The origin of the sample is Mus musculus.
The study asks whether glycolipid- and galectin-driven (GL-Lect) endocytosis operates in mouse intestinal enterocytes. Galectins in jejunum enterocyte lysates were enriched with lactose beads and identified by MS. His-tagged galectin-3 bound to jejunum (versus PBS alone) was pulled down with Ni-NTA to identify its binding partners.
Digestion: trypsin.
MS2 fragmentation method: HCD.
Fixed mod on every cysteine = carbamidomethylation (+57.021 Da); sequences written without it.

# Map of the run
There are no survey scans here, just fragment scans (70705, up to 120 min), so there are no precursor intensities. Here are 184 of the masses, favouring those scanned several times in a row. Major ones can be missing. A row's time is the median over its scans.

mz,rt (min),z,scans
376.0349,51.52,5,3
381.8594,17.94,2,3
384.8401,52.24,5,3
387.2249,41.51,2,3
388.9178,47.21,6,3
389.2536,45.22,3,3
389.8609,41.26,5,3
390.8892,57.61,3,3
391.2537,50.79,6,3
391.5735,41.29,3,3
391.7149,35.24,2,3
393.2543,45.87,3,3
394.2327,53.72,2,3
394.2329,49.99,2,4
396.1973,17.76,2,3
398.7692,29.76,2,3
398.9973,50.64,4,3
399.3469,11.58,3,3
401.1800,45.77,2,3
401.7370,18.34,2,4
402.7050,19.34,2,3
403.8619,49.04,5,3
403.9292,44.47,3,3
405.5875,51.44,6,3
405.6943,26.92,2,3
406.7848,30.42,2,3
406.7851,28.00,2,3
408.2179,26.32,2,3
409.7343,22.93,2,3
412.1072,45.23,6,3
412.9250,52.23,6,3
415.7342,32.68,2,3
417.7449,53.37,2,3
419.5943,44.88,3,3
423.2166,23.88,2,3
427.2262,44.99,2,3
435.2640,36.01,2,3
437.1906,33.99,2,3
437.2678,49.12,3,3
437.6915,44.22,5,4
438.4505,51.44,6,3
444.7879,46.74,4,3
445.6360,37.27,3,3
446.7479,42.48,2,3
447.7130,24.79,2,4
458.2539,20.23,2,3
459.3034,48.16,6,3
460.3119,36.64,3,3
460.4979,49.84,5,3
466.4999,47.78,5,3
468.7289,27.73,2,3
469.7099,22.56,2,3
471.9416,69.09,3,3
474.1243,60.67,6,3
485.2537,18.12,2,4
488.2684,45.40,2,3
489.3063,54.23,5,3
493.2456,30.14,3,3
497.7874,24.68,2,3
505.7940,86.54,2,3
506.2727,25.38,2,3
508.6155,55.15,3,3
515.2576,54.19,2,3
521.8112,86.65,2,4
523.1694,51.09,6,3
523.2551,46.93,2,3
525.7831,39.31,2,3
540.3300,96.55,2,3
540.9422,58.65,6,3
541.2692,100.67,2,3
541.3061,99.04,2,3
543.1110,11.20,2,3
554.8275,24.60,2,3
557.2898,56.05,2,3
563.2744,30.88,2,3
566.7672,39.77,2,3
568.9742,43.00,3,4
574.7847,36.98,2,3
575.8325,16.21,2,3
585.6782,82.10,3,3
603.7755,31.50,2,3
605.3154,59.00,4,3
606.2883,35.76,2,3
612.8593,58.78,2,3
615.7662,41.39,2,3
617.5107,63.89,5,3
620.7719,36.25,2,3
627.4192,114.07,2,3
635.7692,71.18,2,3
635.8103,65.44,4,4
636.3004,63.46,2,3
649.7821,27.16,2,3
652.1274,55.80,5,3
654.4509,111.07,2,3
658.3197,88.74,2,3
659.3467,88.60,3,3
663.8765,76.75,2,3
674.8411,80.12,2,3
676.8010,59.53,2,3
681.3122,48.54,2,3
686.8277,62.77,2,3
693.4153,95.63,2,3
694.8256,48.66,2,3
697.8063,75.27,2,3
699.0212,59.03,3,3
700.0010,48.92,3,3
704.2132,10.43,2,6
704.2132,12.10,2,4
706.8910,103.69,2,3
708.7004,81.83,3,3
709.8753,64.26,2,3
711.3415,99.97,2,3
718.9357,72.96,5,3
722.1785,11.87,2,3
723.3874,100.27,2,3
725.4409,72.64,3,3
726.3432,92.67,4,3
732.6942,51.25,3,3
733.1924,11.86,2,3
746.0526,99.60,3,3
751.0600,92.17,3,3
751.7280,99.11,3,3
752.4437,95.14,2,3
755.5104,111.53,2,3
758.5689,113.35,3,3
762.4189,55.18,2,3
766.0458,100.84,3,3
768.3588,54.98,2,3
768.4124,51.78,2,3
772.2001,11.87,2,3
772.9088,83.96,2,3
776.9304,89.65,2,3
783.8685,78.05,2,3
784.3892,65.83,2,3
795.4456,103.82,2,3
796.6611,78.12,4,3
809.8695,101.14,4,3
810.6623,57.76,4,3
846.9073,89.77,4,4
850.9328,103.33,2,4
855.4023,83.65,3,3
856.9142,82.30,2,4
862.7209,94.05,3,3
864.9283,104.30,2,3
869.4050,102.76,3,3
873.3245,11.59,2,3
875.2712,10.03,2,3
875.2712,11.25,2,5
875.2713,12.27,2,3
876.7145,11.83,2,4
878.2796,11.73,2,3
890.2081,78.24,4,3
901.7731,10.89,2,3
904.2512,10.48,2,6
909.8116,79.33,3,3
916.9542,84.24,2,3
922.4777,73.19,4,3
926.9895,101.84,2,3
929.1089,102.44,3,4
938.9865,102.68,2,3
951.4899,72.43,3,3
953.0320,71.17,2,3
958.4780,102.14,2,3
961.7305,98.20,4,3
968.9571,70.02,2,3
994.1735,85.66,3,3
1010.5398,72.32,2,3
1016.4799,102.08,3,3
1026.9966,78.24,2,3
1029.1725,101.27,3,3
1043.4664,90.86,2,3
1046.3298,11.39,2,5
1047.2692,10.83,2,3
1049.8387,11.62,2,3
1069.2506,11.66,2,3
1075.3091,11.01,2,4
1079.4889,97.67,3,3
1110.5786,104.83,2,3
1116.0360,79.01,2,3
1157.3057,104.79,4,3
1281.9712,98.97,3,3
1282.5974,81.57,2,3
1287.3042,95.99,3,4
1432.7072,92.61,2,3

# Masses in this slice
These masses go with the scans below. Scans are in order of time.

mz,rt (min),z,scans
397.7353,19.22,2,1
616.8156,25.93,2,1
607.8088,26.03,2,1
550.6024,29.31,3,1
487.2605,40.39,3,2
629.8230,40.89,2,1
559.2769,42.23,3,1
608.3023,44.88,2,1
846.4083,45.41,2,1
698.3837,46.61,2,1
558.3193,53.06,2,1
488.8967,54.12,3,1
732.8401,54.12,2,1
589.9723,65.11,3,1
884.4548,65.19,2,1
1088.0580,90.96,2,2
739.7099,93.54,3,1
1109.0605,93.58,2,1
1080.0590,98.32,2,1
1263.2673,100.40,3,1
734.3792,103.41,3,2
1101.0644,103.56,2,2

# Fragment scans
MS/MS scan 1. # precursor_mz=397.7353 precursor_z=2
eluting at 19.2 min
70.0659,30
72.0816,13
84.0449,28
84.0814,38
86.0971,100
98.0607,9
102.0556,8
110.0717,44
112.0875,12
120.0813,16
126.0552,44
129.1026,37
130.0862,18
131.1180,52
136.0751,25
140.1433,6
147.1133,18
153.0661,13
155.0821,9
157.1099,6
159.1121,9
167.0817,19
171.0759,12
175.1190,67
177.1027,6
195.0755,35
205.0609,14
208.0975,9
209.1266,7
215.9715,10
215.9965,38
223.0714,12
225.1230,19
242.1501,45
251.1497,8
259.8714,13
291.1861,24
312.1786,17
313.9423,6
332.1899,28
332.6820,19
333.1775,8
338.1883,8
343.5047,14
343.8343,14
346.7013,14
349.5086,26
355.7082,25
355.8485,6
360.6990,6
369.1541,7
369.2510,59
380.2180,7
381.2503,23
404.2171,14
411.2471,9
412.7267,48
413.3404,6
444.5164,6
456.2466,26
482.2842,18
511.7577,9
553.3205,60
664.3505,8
Rank 1: LQAAVHR, fairly high
Explained peaks: 175.1190 y1, 312.1786 y2, 411.2471 y3, 482.2842 y4, 553.3205 y5, 242.1501 b2, 157.1099 y1-H2O, 664.3505 y6-NH3, 332.6820 y6-NH3++, 225.1230 b2-NH3, 72.0816 imm V, 84.0449 imm Q-NH3, 86.0971 imm L/I, 110.0717 imm H, 112.0875 imm R-NH3

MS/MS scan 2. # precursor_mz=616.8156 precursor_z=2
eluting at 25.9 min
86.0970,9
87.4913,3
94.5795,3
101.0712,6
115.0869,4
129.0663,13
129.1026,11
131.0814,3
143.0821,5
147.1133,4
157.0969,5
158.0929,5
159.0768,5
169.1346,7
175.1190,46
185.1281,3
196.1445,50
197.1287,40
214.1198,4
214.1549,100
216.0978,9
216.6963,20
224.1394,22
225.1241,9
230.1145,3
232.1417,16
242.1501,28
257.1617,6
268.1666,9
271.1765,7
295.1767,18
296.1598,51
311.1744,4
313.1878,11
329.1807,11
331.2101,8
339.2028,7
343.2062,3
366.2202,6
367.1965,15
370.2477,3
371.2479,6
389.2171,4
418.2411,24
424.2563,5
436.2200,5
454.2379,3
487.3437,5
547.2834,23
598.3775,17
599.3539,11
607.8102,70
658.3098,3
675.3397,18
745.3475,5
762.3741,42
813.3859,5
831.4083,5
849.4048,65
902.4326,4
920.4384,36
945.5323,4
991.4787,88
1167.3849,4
Rank 1: QIAASSQESVGR, high
Explained peaks: 175.1190 y1, 232.1417 y2, 331.2101 y3, 418.2411 y4, 547.2834 y5, 675.3397 y6, 762.3741 y7, 849.4048 y8, 920.4384 y9, 991.4787 y10, 242.1501 b2, 313.1878 b3, 902.4326 b9, 158.0929 y1-NH3, 658.3098 y6-NH3, 745.3475 y7-NH3, 224.1394 b2-H2O, 225.1241 b2-NH3, 295.1767 b3-H2O, 296.1598 b3-NH3, 367.1965 b4-NH3, 101.0712 a1, 214.1549 a2, 607.8102 precursor-H2O++, 115.0869 int(AA-CO), 129.1026 int(VG-CO), 131.0814 int(AS-CO), 143.0821 int(AA), 157.0969 int(VG), 159.0768 int(AS), 185.1281 int(IA), 216.0978 int(SQ), 230.1145 int(AAS), 86.0970 imm L/I

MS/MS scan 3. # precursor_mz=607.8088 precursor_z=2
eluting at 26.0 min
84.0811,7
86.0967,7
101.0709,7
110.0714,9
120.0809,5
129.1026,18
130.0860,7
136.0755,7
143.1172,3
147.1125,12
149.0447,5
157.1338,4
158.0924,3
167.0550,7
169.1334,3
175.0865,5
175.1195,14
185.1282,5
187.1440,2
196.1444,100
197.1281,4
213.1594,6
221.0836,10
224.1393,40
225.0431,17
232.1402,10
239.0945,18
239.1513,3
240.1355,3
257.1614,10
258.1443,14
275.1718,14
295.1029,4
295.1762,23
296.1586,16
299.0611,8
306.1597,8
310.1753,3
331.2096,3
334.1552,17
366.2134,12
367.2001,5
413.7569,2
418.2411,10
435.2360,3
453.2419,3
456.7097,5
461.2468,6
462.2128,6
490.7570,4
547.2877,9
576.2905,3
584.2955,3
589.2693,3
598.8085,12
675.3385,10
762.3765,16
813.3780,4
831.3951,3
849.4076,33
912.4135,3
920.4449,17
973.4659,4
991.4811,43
Rank 1: unassigned

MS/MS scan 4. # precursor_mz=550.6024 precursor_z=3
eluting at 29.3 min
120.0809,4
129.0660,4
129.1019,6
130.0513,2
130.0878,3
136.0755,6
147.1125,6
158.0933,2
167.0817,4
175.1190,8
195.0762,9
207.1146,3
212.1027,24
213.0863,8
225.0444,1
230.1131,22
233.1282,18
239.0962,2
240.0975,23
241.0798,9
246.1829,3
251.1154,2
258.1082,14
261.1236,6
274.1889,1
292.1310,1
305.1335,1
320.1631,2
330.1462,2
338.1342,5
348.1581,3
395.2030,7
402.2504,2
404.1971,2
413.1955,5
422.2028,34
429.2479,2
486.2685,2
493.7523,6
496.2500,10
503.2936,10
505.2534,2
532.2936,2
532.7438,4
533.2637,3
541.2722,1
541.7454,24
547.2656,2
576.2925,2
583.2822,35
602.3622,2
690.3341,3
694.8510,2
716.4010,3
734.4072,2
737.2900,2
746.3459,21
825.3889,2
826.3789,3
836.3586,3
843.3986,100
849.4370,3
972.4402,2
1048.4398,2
Rank 1: RFNSANEDNVTQVR, fairly high
Explained peaks: 175.1190 y1, 274.1889 y2, 402.2504 y3, 503.2936 y4, 602.3622 y5, 716.4010 y6, 505.2534 b4, 576.2925 b5, 690.3341 b6, 1048.4398 b9, 158.0933 y1-NH3, 486.2685 y4-NH3, 120.0809 imm F

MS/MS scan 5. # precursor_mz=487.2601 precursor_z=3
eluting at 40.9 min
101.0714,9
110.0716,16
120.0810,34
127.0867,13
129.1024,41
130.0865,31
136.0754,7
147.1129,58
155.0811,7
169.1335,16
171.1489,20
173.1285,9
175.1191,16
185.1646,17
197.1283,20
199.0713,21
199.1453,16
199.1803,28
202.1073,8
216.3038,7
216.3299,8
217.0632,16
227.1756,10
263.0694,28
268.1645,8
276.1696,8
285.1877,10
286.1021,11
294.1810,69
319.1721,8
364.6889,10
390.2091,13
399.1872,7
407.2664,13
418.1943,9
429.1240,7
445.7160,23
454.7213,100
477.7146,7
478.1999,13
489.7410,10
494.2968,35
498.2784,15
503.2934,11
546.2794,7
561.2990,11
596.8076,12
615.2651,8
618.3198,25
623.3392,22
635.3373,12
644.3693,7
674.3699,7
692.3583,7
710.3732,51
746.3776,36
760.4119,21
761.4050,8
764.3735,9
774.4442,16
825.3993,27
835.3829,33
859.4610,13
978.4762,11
Rank 1: [Delta:H(2)C(2)]-LGATIDVEHSHVR, medium
Explained peaks: 175.1191 y1, 498.2784 y4, 635.3373 y5, 764.3735 y6, 978.4762 y8, 489.7410 y8++, 546.2794 y9++, 596.8076 y10++, 197.1283 b2, 268.1645 b3, 169.1335 a2, 110.0716 imm H

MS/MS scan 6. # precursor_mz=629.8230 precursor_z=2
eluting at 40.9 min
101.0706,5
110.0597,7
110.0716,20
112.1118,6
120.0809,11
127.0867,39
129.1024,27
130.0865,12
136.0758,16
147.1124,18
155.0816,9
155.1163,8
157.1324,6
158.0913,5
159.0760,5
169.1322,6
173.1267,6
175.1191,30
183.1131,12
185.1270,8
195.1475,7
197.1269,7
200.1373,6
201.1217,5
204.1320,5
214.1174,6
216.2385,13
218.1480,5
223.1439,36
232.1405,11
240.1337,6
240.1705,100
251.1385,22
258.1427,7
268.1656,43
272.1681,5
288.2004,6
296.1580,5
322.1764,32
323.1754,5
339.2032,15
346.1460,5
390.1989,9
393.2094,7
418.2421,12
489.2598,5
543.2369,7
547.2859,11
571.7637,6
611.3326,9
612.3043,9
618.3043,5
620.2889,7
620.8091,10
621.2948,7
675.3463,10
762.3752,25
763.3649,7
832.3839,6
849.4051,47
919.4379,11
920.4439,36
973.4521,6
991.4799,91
Against scan 2, the neutral mass is about 26.01 Da heavier. Recurring here: scan 2's y2, y4, y5, y6, y7, y8, y9 and y10. Shifted by that mass: scan 2's b2 to 268.1656, b3 to 339.2032.
Rank 1: [Delta:H(2)C(2)]-QIAASSQESVGR, medium
Explained peaks: 175.1191 y1, 232.1405 y2, 418.2421 y4, 547.2859 y5, 675.3463 y6, 762.3752 y7, 849.4051 y8, 920.4439 y9, 991.4799 y10, 155.0816 b1, 268.1656 b2, 339.2032 b3, 158.0913 y1-NH3, 832.3839 y8-NH3, 251.1385 b2-NH3, 322.1764 b3-NH3, 393.2094 b4-NH3, 127.0867 a1, 240.1705 a2, 157.1324 int(IA-CO), 159.0760 int(AS), 185.1270 int(IA), 101.0706 imm Q

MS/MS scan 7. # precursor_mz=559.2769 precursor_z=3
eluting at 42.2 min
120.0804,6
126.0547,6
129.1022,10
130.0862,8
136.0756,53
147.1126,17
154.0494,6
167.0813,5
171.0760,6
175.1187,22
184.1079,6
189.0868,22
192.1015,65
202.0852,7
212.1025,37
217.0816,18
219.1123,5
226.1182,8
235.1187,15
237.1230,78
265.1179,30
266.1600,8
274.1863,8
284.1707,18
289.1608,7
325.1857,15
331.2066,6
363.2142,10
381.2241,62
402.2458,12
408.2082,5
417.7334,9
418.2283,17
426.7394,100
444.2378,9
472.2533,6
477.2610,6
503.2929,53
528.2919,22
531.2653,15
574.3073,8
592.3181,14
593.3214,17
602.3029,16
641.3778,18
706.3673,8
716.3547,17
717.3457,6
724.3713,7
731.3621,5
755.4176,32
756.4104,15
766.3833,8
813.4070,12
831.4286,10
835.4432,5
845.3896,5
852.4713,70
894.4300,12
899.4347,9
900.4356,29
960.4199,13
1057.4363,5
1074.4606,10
Relative to scan 4, this peptide measures about 26.02 Da heavier. Recurring here: scan 4's y1, y2, y3 and y4. Moved by the same mass: scan 4's b4 to 531.2653, b5 to 602.3029, b6 to 716.3547, b9 to 1074.4606.
Rank 1: [Delta:H(2)C(2)]-RFNSANEDNVTQVR, low
Explained peaks: 175.1187 y1, 274.1863 y2, 402.2458 y3, 503.2929 y4, 831.4286 y7, 444.2378 b3, 531.2653 b4, 602.3029 b5, 716.3547 b6, 845.3896 b7, 960.4199 b8, 1074.4606 b9, 1057.4363 b9-NH3, 574.3073 a5, 120.0804 imm F

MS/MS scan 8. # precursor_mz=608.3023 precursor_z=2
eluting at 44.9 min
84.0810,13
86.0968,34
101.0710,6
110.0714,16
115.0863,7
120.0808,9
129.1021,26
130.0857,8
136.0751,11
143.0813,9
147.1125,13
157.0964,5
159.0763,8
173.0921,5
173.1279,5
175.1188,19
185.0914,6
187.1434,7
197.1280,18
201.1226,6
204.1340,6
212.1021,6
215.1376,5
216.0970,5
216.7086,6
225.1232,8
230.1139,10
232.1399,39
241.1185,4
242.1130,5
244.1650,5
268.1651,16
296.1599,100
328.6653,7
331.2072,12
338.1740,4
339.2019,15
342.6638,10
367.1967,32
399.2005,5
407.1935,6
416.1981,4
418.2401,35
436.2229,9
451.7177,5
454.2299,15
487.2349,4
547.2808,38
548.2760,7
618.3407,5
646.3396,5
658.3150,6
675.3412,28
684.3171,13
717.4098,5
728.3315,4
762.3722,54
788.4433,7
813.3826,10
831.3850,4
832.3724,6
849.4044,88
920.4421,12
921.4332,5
Relative to scan 2, the neutral mass is about 17.03 Da lighter. Recurring here: scan 2's y2, y3, y4, y5, y6, y7, y8 and y9. Shifted by that mass: that scan's b2 to 225.1232, b3 to 296.1599.
Rank 1: [Gln->pyro-Glu]-QIAASSQESVGR, high
Explained peaks: 175.1188 y1, 232.1399 y2, 331.2072 y3, 418.2401 y4, 547.2808 y5, 675.3412 y6, 338.1740 y6++, 762.3722 y7, 849.4044 y8, 920.4421 y9, 225.1232 b2, 296.1599 b3, 367.1967 b4, 454.2299 b5, 658.3150 y6-NH3, 832.3724 y8-NH3, 416.1981 y8-H2O++, 451.7177 y9-H2O++, 487.2349 y10-H2O++, 436.2229 b5-H2O, 197.1280 a2, 268.1651 a3, 339.2019 a4, 115.0863 int(AA-CO), 129.1021 int(VG-CO), 143.0813 int(AA), 157.0964 int(VG), 159.0763 int(AS), 212.1021 int(AAS-H2O), 216.0970 int(SQ), 230.1139 int(AAS), 86.0968 imm L/I, 101.0710 imm Q

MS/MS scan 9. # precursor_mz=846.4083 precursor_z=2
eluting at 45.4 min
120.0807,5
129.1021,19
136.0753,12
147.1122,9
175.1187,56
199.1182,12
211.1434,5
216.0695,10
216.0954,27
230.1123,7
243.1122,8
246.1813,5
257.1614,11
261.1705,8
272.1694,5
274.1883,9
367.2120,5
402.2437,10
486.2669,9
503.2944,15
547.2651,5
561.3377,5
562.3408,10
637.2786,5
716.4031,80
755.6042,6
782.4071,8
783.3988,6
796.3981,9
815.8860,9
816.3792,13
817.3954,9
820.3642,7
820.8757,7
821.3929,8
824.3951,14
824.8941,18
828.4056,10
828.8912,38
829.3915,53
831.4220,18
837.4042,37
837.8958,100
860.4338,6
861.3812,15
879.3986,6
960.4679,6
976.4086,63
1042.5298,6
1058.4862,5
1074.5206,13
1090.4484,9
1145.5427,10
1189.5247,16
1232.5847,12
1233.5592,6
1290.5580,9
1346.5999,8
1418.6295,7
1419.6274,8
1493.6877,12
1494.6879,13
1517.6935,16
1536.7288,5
Against scan 4, this peptide measures about 42.02 Da heavier. The peaks in common include that scan's y1, y2, y3, y4 and y6. Shifted by that mass: that scan's b4 to 547.2651, b9 to 1090.4484.
Rank 1: [Acetyl]-RFNSANEDNVTQVR, fairly high
Explained peaks: 175.1187 y1, 274.1883 y2, 402.2437 y3, 503.2944 y4, 716.4031 y6, 831.4220 y7, 960.4679 y8, 1074.5206 y9, 1145.5427 y10, 1232.5847 y11, 1493.6877 y13, 199.1182 b1, 547.2651 b4, 861.3812 b7, 976.4086 b8, 1090.4484 b9, 1189.5247 b10, 1290.5580 b11, 1418.6295 b12, 1517.6935 b13, 257.1614 y2-NH3, 486.2669 y4-NH3, 637.2786 b11-NH3++, 837.4042 precursor-H2O++, 837.8958 precursor-NH3++, 230.1123 int(TQ), 120.0807 imm F, 1419.6274 b12 isotope, 1494.6879 y13 isotope

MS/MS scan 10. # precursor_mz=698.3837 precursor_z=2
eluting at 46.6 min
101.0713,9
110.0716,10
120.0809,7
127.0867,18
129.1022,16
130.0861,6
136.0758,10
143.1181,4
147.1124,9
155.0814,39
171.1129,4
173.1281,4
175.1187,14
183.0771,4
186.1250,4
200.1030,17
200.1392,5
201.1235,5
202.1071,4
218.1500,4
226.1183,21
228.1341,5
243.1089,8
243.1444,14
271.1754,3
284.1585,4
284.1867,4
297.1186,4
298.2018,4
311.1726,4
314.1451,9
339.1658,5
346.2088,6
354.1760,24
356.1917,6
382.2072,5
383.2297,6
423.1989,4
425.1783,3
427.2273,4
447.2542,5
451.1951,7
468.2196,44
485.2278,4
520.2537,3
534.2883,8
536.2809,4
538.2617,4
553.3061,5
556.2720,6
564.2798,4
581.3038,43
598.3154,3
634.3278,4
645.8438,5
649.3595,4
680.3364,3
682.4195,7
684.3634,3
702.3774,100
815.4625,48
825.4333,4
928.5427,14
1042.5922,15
Rank 1: [Delta:H(2)C(2)]-GAAQNIIPASTGAAK, fairly high
Explained peaks: 147.1124 y1, 218.1500 y2, 346.2088 y4, 447.2542 y5, 534.2883 y6, 702.3774 y8, 815.4625 y9, 928.5427 y10, 1042.5922 y11, 155.0814 b2, 226.1183 b3, 354.1760 b4, 468.2196 b5, 581.3038 b6, 129.1022 y1-H2O, 130.0861 y1-NH3, 200.1392 y2-H2O, 201.1235 y2-NH3, 271.1754 y3-H2O, 684.3634 y8-H2O, 451.1951 b5-NH3, 564.2798 b6-NH3, 127.0867 a2, 553.3061 a6, 200.1030 int(AQ), 228.1341 int(NI), 243.1089 int(QN), 314.1451 int(AQN), 356.1917 int(QNI), 427.2273 int(AQNI), 101.0713 imm Q

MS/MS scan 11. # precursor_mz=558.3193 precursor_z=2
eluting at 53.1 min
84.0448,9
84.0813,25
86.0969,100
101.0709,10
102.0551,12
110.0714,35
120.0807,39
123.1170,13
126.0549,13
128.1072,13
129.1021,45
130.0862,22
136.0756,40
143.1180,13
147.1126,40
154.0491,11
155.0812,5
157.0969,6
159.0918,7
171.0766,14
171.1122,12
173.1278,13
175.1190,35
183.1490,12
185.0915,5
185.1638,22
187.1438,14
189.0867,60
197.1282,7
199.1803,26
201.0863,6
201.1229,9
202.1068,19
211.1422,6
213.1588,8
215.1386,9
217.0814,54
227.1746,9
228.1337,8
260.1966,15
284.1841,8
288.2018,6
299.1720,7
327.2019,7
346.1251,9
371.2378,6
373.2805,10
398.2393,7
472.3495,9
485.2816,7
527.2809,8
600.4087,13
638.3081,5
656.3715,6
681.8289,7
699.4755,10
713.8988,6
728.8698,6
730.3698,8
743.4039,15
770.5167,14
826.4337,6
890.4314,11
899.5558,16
Rank 1: SEEAVQVLIK, high
Explained peaks: 147.1126 y1, 260.1966 y2, 373.2805 y3, 472.3495 y4, 600.4087 y5, 699.4755 y6, 770.5167 y7, 899.5558 y8, 217.0814 b2, 346.1251 b3, 129.1021 y1-H2O, 130.0862 y1-NH3, 189.0867 a2, 299.1720 int(AVQ), 327.2019 int(VQV), 398.2393 int(AVQV), 84.0448 imm E-H2O, 84.0813 imm K-NH3, 86.0969 imm L/I, 101.0709 imm Q, 102.0551 imm E

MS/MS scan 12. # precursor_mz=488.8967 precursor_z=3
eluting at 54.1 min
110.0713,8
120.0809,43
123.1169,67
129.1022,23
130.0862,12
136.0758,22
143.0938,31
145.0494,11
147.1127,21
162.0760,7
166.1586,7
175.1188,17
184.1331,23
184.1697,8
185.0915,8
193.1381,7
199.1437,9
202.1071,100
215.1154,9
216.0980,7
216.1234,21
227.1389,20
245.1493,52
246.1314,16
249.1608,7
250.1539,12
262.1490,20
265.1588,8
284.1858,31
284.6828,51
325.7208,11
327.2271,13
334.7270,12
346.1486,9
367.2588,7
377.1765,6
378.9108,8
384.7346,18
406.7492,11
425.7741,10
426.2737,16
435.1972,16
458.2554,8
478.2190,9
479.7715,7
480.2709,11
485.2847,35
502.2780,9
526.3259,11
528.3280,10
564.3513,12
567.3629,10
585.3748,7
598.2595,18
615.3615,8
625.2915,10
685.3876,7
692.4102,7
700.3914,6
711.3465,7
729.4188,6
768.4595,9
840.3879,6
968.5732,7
Rank 1: RYDYLEFTDSR, high
Explained peaks: 175.1188 y1, 262.1490 y2, 377.1765 y3, 478.2190 y4, 625.2915 y5, 435.1972 b3, 598.2595 b4, 711.3465 b5, 840.3879 b6, 120.0809 imm F, 136.0758 imm Y

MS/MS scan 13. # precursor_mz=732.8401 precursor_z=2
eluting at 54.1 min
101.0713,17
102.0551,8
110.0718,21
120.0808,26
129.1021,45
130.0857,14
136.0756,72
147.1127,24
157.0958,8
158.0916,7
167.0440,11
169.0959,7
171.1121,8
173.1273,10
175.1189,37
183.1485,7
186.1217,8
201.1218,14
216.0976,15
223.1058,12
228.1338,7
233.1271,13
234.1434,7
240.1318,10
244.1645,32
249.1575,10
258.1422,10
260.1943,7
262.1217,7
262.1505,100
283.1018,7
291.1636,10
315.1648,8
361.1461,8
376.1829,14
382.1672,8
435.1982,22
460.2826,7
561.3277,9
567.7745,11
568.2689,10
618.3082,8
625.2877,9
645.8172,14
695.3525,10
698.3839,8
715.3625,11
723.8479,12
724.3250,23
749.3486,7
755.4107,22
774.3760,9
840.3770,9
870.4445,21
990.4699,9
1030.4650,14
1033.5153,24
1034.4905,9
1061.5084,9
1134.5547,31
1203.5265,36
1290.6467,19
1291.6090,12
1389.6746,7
The same neutral mass as scan 12, at another charge and at about the same time. Shared peaks include scan 12's b3, b6, y1, y2 and y5.
Rank 1: RYDYLEFTDSR, fairly high
Explained peaks: 175.1189 y1, 262.1505 y2, 625.2877 y5, 1030.4650 y8, 435.1982 b3, 840.3770 b6, 1203.5265 b9, 158.0916 y1-NH3, 723.8479 precursor-H2O++, 724.3250 precursor-NH3++, 102.0551 imm E, 120.0808 imm F, 136.0756 imm Y

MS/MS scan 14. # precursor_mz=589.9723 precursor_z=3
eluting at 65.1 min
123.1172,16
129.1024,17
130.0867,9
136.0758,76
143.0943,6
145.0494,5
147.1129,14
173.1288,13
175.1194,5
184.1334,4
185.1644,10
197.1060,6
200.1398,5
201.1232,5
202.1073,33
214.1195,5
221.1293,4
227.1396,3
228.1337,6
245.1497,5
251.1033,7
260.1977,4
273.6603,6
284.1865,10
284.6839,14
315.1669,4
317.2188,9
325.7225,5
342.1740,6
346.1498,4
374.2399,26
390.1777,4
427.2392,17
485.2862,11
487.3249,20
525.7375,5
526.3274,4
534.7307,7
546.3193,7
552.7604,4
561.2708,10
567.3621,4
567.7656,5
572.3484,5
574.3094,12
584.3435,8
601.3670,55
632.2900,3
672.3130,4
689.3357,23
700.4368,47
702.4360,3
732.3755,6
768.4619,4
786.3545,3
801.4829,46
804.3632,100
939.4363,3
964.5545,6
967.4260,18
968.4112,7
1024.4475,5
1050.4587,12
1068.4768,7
Rank 1: GRVNFDDYTVNLGGLK, high
Explained peaks: 147.1129 y1, 260.1977 y2, 317.2188 y3, 374.2399 y4, 487.3249 y5, 601.3670 y6, 700.4368 y7, 801.4829 y8, 964.5545 y9, 427.2392 b4, 574.3094 b5, 689.3357 b6, 804.3632 b7, 967.4260 b8, 1068.4768 b9, 129.1024 y1-H2O, 130.0867 y1-NH3, 584.3435 y6-NH3, 197.1060 b2-NH3, 672.3130 b6-NH3, 786.3545 b7-H2O, 1050.4587 b9-H2O, 525.7375 b9-H2O++, 632.2900 b11-H2O++, 939.4363 a8, 173.1288 int(TV-CO), 200.1398 int(NL-CO), 201.1232 int(TV), 214.1195 int(VN), 228.1337 int(NL), 315.1669 int(TVN), 136.0758 imm Y

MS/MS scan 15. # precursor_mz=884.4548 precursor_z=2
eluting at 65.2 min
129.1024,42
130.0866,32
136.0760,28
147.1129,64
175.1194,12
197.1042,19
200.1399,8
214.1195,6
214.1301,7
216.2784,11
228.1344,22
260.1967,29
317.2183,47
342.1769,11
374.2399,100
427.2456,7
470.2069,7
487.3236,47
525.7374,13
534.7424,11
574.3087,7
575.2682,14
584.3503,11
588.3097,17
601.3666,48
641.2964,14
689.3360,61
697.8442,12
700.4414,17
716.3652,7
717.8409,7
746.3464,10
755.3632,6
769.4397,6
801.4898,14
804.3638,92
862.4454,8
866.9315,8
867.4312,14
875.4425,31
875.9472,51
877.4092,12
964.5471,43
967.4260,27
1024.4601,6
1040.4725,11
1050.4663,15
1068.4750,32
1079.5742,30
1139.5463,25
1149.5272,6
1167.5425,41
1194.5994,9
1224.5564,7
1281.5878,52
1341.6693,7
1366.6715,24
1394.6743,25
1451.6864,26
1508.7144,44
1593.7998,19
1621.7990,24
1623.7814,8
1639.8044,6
Same neutral mass as scan 14, in a different charge state and at about the same time. Shared peaks include scan 14's y2, y3, y4, y5, y6, y7, y8 and y9.
Rank 1: GRVNFDDYTVNLGGLK, high
Explained peaks: 147.1129 y1, 260.1967 y2, 317.2183 y3, 374.2399 y4, 487.3236 y5, 601.3666 y6, 700.4414 y7, 801.4898 y8, 964.5471 y9, 1079.5742 y10, 1194.5994 y11, 1341.6693 y12, 214.1301 b2, 427.2456 b4, 574.3087 b5, 689.3360 b6, 804.3638 b7, 967.4260 b8, 1068.4750 b9, 534.7424 b9++, 1167.5425 b10, 1281.5878 b11, 641.2964 b11++, 1394.6743 b12, 697.8442 b12++, 1451.6864 b13, 1508.7144 b14, 1621.7990 b15, 129.1024 y1-H2O, 130.0866 y1-NH3, 197.1042 b2-NH3, 1050.4663 b9-H2O, 525.7374 b9-H2O++, 1149.5272 b10-H2O, 575.2682 b10-H2O++, 717.8409 b13-NH3++, 746.3464 b14-NH3++, 1139.5463 a10, 1366.6715 a12, 1593.7998 a15, 875.4425 precursor-H2O++, 875.9472 precursor-NH3++, 200.1399 int(NL-CO), 214.1195 int(VN), 228.1344 int(NL), 342.1769 int(NLGG), 136.0760 imm Y

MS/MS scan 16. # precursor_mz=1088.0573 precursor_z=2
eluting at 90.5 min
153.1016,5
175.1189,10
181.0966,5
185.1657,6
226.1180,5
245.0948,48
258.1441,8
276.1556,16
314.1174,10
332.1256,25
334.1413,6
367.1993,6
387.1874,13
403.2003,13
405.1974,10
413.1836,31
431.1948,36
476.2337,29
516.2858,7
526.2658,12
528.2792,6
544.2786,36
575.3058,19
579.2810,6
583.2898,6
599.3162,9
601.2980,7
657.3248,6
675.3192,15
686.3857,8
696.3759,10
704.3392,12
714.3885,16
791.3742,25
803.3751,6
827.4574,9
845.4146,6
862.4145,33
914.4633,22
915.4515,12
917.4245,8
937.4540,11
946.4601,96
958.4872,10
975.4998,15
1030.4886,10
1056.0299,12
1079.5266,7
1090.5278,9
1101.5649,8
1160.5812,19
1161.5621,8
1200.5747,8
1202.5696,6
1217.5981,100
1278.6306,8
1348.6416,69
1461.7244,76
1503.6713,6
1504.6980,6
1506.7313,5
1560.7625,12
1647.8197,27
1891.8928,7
Rank 1: LGIPM[Oxidation]SVLMGANIASEVAEEK, high
Explained peaks: 276.1556 y2, 405.1974 y3, 476.2337 y4, 575.3058 y5, 704.3392 y6, 791.3742 y7, 862.4145 y8, 975.4998 y9, 1160.5812 y11, 1217.5981 y12, 1348.6416 y13, 1461.7244 y14, 1647.8197 y16, 1891.8928 y18, 946.4601 y18++, 528.2792 b5, 714.3885 b7, 827.4574 b8, 258.1441 y2-H2O, 387.1874 y3-H2O, 1200.5747 y12-NH3, 914.4633 y18-CH4SO++, 937.4540 y18-H2O++, 153.1016 b2-H2O, 696.3759 b7-H2O, 686.3857 a7, 1079.5266 precursor-NH3++, 245.0948 int(PM[Oxidation]), 314.1174 int(PM[Oxidation]S-H2O), 332.1256 int(PM[Oxidation]S), 334.1413 int(M[Oxidation]SV), 431.1948 int(PM[Oxidation]SV), 544.2786 int(PM[Oxidation]SVL), 675.3192 int(PM[Oxidation]SVLM)

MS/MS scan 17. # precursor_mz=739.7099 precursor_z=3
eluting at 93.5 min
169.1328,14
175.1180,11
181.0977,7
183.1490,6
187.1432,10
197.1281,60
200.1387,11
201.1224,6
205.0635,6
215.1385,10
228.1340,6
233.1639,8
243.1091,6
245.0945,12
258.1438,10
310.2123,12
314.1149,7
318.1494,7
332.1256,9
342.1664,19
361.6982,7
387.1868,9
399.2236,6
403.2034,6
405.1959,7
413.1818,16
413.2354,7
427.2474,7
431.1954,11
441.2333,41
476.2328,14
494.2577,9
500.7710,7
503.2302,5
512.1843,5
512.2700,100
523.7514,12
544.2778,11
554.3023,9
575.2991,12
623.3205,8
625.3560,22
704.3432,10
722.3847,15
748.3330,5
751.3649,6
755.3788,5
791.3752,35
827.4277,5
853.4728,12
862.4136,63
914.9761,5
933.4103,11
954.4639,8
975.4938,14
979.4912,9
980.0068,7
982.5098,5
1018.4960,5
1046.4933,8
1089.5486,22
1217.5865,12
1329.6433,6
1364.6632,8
Compared with scan 16, this peptide measures about 42.01 Da heavier. Shared peaks include scan 16's y3, y4, y5, y6, y7, y8, y9 and y12.
Rank 1: [Acetyl]-LGIPMSVLM[Oxidation]GANIASEVAEEK, medium
Explained peaks: 405.1959 y3, 476.2328 y4, 575.2991 y5, 704.3432 y6, 791.3752 y7, 862.4136 y8, 975.4938 y9, 1089.5486 y10, 1217.5865 y12, 554.3023 b5, 853.4728 b8, 258.1438 y2-H2O, 387.1868 y3-H2O, 623.3205 b6-H2O, 722.3847 b7-H2O, 982.5098 b9-H2O, 243.1091 int(GAN), 318.1494 int(MSV)

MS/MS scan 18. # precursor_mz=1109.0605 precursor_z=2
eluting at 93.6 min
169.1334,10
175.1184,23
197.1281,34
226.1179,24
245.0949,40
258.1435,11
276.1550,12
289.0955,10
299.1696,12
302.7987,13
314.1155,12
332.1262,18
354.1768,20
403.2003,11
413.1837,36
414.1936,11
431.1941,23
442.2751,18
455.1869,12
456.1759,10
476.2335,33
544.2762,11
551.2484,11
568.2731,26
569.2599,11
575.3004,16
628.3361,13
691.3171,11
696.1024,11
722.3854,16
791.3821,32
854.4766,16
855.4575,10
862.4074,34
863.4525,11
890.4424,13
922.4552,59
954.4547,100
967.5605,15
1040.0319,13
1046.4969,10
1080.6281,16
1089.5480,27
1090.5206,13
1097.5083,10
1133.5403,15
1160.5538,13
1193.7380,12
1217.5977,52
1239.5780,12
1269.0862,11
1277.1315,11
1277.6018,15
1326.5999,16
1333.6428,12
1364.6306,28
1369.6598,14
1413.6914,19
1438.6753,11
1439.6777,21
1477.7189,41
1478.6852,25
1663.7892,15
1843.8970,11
Compared with scan 16, the neutral mass is about 42.01 Da heavier. The peaks in common include that scan's y2, y4, y5, y7, y8 and y12.
Rank 1: [Acetyl]-LGIPMSVLM[Oxidation]GANIASEVAEEK, low
Explained peaks: 276.1550 y2, 476.2335 y4, 575.3004 y5, 791.3821 y7, 862.4074 y8, 1089.5480 y10, 1217.5977 y12, 1364.6306 y13, 1477.7189 y14, 258.1435 y2-H2O, 722.3854 b7-H2O, 299.1696 int(ANI)

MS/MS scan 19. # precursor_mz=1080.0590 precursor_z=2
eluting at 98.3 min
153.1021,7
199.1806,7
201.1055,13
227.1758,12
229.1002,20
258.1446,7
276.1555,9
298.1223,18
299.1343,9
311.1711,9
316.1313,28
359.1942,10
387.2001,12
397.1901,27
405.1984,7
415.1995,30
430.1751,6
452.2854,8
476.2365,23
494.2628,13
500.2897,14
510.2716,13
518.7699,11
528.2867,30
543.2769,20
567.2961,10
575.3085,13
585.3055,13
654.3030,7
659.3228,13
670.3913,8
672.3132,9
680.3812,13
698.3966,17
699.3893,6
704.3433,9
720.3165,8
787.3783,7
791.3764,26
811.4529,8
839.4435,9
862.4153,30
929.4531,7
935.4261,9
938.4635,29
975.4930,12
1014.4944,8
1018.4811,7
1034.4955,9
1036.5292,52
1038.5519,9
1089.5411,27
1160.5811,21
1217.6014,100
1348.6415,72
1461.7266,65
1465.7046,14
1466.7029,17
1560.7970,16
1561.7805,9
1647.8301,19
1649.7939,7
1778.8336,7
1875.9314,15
Compared with scan 16, the neutral mass is about 16.00 Da lighter. Recurring here: that scan's y7, y8, y9, y11, y12, y13, y14 and y16. Shifted by that mass, divided by the ion's charge: scan 16's b7 to 698.3966, y18 to 1875.9314, y18++ to 938.4635.
Rank 1: LGIPMSVLMGANIASEVAEEK, high
Explained peaks: 276.1555 y2, 405.1984 y3, 476.2365 y4, 575.3085 y5, 704.3433 y6, 791.3764 y7, 862.4153 y8, 975.4930 y9, 1089.5411 y10, 1160.5811 y11, 1217.6014 y12, 1348.6415 y13, 1461.7266 y14, 1560.7970 y15, 1647.8301 y16, 1875.9314 y18, 938.4635 y18++, 698.3966 b7, 258.1446 y2-H2O, 929.4531 y18-H2O++, 153.1021 b2-H2O, 680.3812 b7-H2O, 670.3913 a7, 201.1055 int(PM-CO), 229.1002 int(PM), 298.1223 int(PMS-H2O), 316.1313 int(PMS), 415.1995 int(PMSV), 528.2867 int(PMSVL), 659.3228 int(PMSVLM)
Probably mixed in: NPVNYFAEVEQM[Oxidation]AFDPSNMPPGIEPSPDK [z=3] - 311.1711 b3, 359.1942 y3, 543.2769 y5, 935.4261 b8, 1034.4955 b9, 1036.5292 y10, 1465.7046 y14

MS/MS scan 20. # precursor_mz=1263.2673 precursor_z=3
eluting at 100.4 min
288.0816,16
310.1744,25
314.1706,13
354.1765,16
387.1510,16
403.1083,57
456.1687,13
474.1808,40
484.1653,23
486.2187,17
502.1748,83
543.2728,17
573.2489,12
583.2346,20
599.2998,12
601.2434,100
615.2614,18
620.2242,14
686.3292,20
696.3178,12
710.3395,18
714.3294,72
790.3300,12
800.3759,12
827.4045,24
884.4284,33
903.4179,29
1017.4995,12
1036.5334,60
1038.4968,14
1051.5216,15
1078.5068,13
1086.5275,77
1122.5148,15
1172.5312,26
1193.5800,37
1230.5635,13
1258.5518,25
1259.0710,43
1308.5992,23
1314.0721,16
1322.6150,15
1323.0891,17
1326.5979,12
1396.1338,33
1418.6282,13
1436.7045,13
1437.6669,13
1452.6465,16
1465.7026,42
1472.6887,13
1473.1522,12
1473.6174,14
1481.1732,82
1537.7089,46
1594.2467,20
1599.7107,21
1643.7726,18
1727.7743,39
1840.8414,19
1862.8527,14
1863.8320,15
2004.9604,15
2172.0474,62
Rank 1: DGDDVVIIGLFQGDGDPAYLQYQDAANNLREDYK, high
Explained peaks: 310.1744 y2, 710.3395 y5, 1051.5216 y8, 1193.5800 y10, 1308.5992 y11, 1436.7045 y12, 1599.7107 y13, 800.3759 y13++, 1727.7743 y14, 1840.8414 y15, 2172.0474 y18, 1086.5275 y18++, 1172.5312 y20++, 1258.5518 y22++, 1322.6150 y23++, 1396.1338 y24++, 1452.6465 y25++, 1481.1732 y26++, 1537.7089 y27++, 1594.2467 y28++, 1643.7726 y29++, 288.0816 b3, 403.1083 b4, 502.1748 b5, 601.2434 b6, 714.3294 b7, 827.4045 b8, 884.4284 b9, 1418.6282 y12-H2O, 1314.0721 y23-NH3++, 1472.6887 y26-NH3++, 484.1653 b5-H2O, 583.2346 b6-H2O, 696.3178 b7-H2O, 474.1808 a5, 573.2489 a6, 686.3292 a7, 314.1706 int(DVV), 387.1510 int(GDDV)

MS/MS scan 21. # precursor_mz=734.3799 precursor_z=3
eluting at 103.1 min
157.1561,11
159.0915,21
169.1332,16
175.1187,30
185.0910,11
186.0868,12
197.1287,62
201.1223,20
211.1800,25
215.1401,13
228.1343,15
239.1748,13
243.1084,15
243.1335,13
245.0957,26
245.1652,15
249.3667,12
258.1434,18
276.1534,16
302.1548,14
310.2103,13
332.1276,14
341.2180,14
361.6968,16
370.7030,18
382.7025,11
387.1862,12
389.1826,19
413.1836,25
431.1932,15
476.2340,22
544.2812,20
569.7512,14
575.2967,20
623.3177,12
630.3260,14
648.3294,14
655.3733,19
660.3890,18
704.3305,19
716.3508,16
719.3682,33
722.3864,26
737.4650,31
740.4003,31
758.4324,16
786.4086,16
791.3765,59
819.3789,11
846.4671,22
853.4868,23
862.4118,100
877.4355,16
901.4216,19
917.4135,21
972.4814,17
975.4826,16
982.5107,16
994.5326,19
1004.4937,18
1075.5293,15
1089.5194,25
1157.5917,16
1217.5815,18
Against scan 16, the neutral mass is about 26.02 Da heavier. The peaks in common include that scan's y2, y4, y5, y7, y8, y9 and y12. Moved by the same mass: that scan's b7 to 740.4003, b8 to 853.4868.
Rank 1: [Delta:H(2)C(2)]-LGIPM[Oxidation]SVLMGANIASEVAEEK, fairly high
Explained peaks: 276.1534 y2, 476.2340 y4, 575.2967 y5, 791.3765 y7, 862.4118 y8, 975.4826 y9, 1217.5815 y12, 197.1287 b2, 310.2103 b3, 740.4003 b7, 853.4868 b8, 258.1434 y2-H2O, 387.1862 y3-H2O, 623.3177 b6-H2O, 722.3864 b7-H2O, 169.1332 a2, 243.1084 int(GAN), 302.1548 int(LMG), 332.1276 int(PM[Oxidation]S), 431.1932 int(PM[Oxidation]SV), 544.2812 int(PM[Oxidation]SVL)

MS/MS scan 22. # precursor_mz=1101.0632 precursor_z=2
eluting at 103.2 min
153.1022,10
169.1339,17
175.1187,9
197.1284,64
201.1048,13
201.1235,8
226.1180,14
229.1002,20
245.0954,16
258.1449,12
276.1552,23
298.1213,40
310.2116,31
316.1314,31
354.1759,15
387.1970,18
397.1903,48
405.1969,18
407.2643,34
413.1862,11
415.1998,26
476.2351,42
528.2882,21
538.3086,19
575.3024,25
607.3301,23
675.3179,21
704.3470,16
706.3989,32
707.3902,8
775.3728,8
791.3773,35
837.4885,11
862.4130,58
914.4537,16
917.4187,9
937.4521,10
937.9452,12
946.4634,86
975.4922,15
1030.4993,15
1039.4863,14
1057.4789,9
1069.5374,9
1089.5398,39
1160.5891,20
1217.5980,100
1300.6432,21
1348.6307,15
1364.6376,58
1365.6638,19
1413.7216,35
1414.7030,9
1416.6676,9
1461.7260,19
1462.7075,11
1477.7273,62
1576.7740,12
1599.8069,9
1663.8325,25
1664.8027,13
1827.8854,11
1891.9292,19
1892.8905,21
The same neutral mass as scan 21, in a different charge state and at about the same time. A modification may sit on another residue here, which would move the fragments between the two sites. The peaks in common include scan 21's b3, y2, y4, y5, y7, y8, y9 and y12.
Rank 1: [Delta:H(2)C(2)]-LGIPMSVLM[Oxidation]GANIASEVAEEK, medium
Explained peaks: 276.1552 y2, 405.1969 y3, 476.2351 y4, 575.3024 y5, 704.3470 y6, 791.3773 y7, 862.4130 y8, 975.4922 y9, 1089.5398 y10, 1160.5891 y11, 1217.5980 y12, 1364.6376 y13, 1477.7273 y14, 1576.7740 y15, 1663.8325 y16, 1891.9292 y18, 946.4634 y18++, 197.1284 b2, 310.2116 b3, 407.2643 b4, 538.3086 b5, 837.4885 b8, 258.1449 y2-H2O, 1300.6432 y13-CH4SO, 1413.7216 y14-CH4SO, 937.4521 y18-H2O++, 937.9452 y18-NH3++, 607.3301 b6-H2O, 706.3989 b7-H2O, 169.1339 a2, 201.1048 int(PM-CO), 229.1002 int(PM), 298.1213 int(PMS-H2O), 316.1314 int(PMS), 415.1998 int(PMSV), 528.2882 int(PMSVL), 675.3179 int(PMSVLM[Oxidation])

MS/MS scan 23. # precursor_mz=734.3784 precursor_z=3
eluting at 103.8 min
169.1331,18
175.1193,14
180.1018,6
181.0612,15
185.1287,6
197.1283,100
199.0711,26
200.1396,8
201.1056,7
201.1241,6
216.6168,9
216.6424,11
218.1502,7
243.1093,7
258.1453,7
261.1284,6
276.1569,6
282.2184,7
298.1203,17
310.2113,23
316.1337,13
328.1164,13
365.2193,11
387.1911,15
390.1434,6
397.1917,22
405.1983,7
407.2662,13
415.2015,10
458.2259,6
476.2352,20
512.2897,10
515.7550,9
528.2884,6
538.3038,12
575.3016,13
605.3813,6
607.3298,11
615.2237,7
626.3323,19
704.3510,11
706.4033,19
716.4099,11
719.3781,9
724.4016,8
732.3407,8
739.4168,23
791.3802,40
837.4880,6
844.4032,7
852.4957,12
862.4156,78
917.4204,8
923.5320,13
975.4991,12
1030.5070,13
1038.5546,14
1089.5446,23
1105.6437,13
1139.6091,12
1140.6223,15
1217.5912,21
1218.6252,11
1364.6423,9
The same precursor as scan 21. A modification may sit on another residue here, which would move the fragments between the two sites. Recurring here: scan 21's b3, y2, y4, y5, y7, y8, y9 and y12.
Rank 1: [Delta:H(2)C(2)]-LGIPMSVLM[Oxidation]GANIASEVAEEK, fairly high
Explained peaks: 276.1569 y2, 405.1983 y3, 476.2352 y4, 575.3016 y5, 704.3510 y6, 791.3802 y7, 862.4156 y8, 975.4991 y9, 1089.5446 y10, 1217.5912 y12, 1364.6423 y13, 197.1283 b2, 310.2113 b3, 407.2662 b4, 538.3038 b5, 724.4016 b7, 837.4880 b8, 258.1453 y2-H2O, 387.1911 y3-H2O, 458.2259 y4-H2O, 844.4032 y8-H2O, 607.3298 b6-H2O, 706.4033 b7-H2O, 169.1331 a2, 282.2184 a3, 185.1287 int(IA), 243.1093 int(GAN), 261.1284 int(LM[Oxidation]), 298.1203 int(PMS-H2O), 316.1337 int(PMS), 390.1434 int(M[Oxidation]GAN), 415.2015 int(PMSV), 528.2884 int(PMSVL)

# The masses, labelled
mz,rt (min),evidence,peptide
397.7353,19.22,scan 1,LQAAVHR
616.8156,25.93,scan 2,QIAASSQESVGR
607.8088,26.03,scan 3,no label
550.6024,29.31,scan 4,RFNSANEDNVTQVR
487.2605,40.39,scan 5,[Delta:H(2)C(2)]-LGATIDVEHSHVR (uncertain)
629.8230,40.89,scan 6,[Delta:H(2)C(2)]-QIAASSQESVGR (uncertain)
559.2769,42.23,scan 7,[Delta:H(2)C(2)]-RFNSANEDNVTQVR (uncertain)
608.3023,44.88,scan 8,[Gln->pyro-Glu]-QIAASSQESVGR
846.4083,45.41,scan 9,[Acetyl]-RFNSANEDNVTQVR
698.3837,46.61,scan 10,[Delta:H(2)C(2)]-GAAQNIIPASTGAAK
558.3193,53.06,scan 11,SEEAVQVLIK
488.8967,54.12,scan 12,RYDYLEFTDSR
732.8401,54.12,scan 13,RYDYLEFTDSR
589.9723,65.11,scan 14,GRVNFDDYTVNLGGLK
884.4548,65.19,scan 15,GRVNFDDYTVNLGGLK
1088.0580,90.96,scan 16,LGIPM[Oxidation]SVLMGANIASEVAEEK
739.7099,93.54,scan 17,[Acetyl]-LGIPMSVLM[Oxidation]GANIASEVAEEK (uncertain)
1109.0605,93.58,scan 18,[Acetyl]-LGIPMSVLM[Oxidation]GANIASEVAEEK (uncertain)
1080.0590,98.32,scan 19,LGIPMSVLMGANIASEVAEEK
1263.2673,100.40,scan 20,DGDDVVIIGLFQGDGDPAYLQYQDAANNLREDYK
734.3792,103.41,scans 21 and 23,[Delta:H(2)C(2)]-LGIPMSVLM[Oxidation]GANIASEVAEEK
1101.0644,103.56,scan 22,[Delta:H(2)C(2)]-LGIPMSVLM[Oxidation]GANIASEVAEEK (uncertain)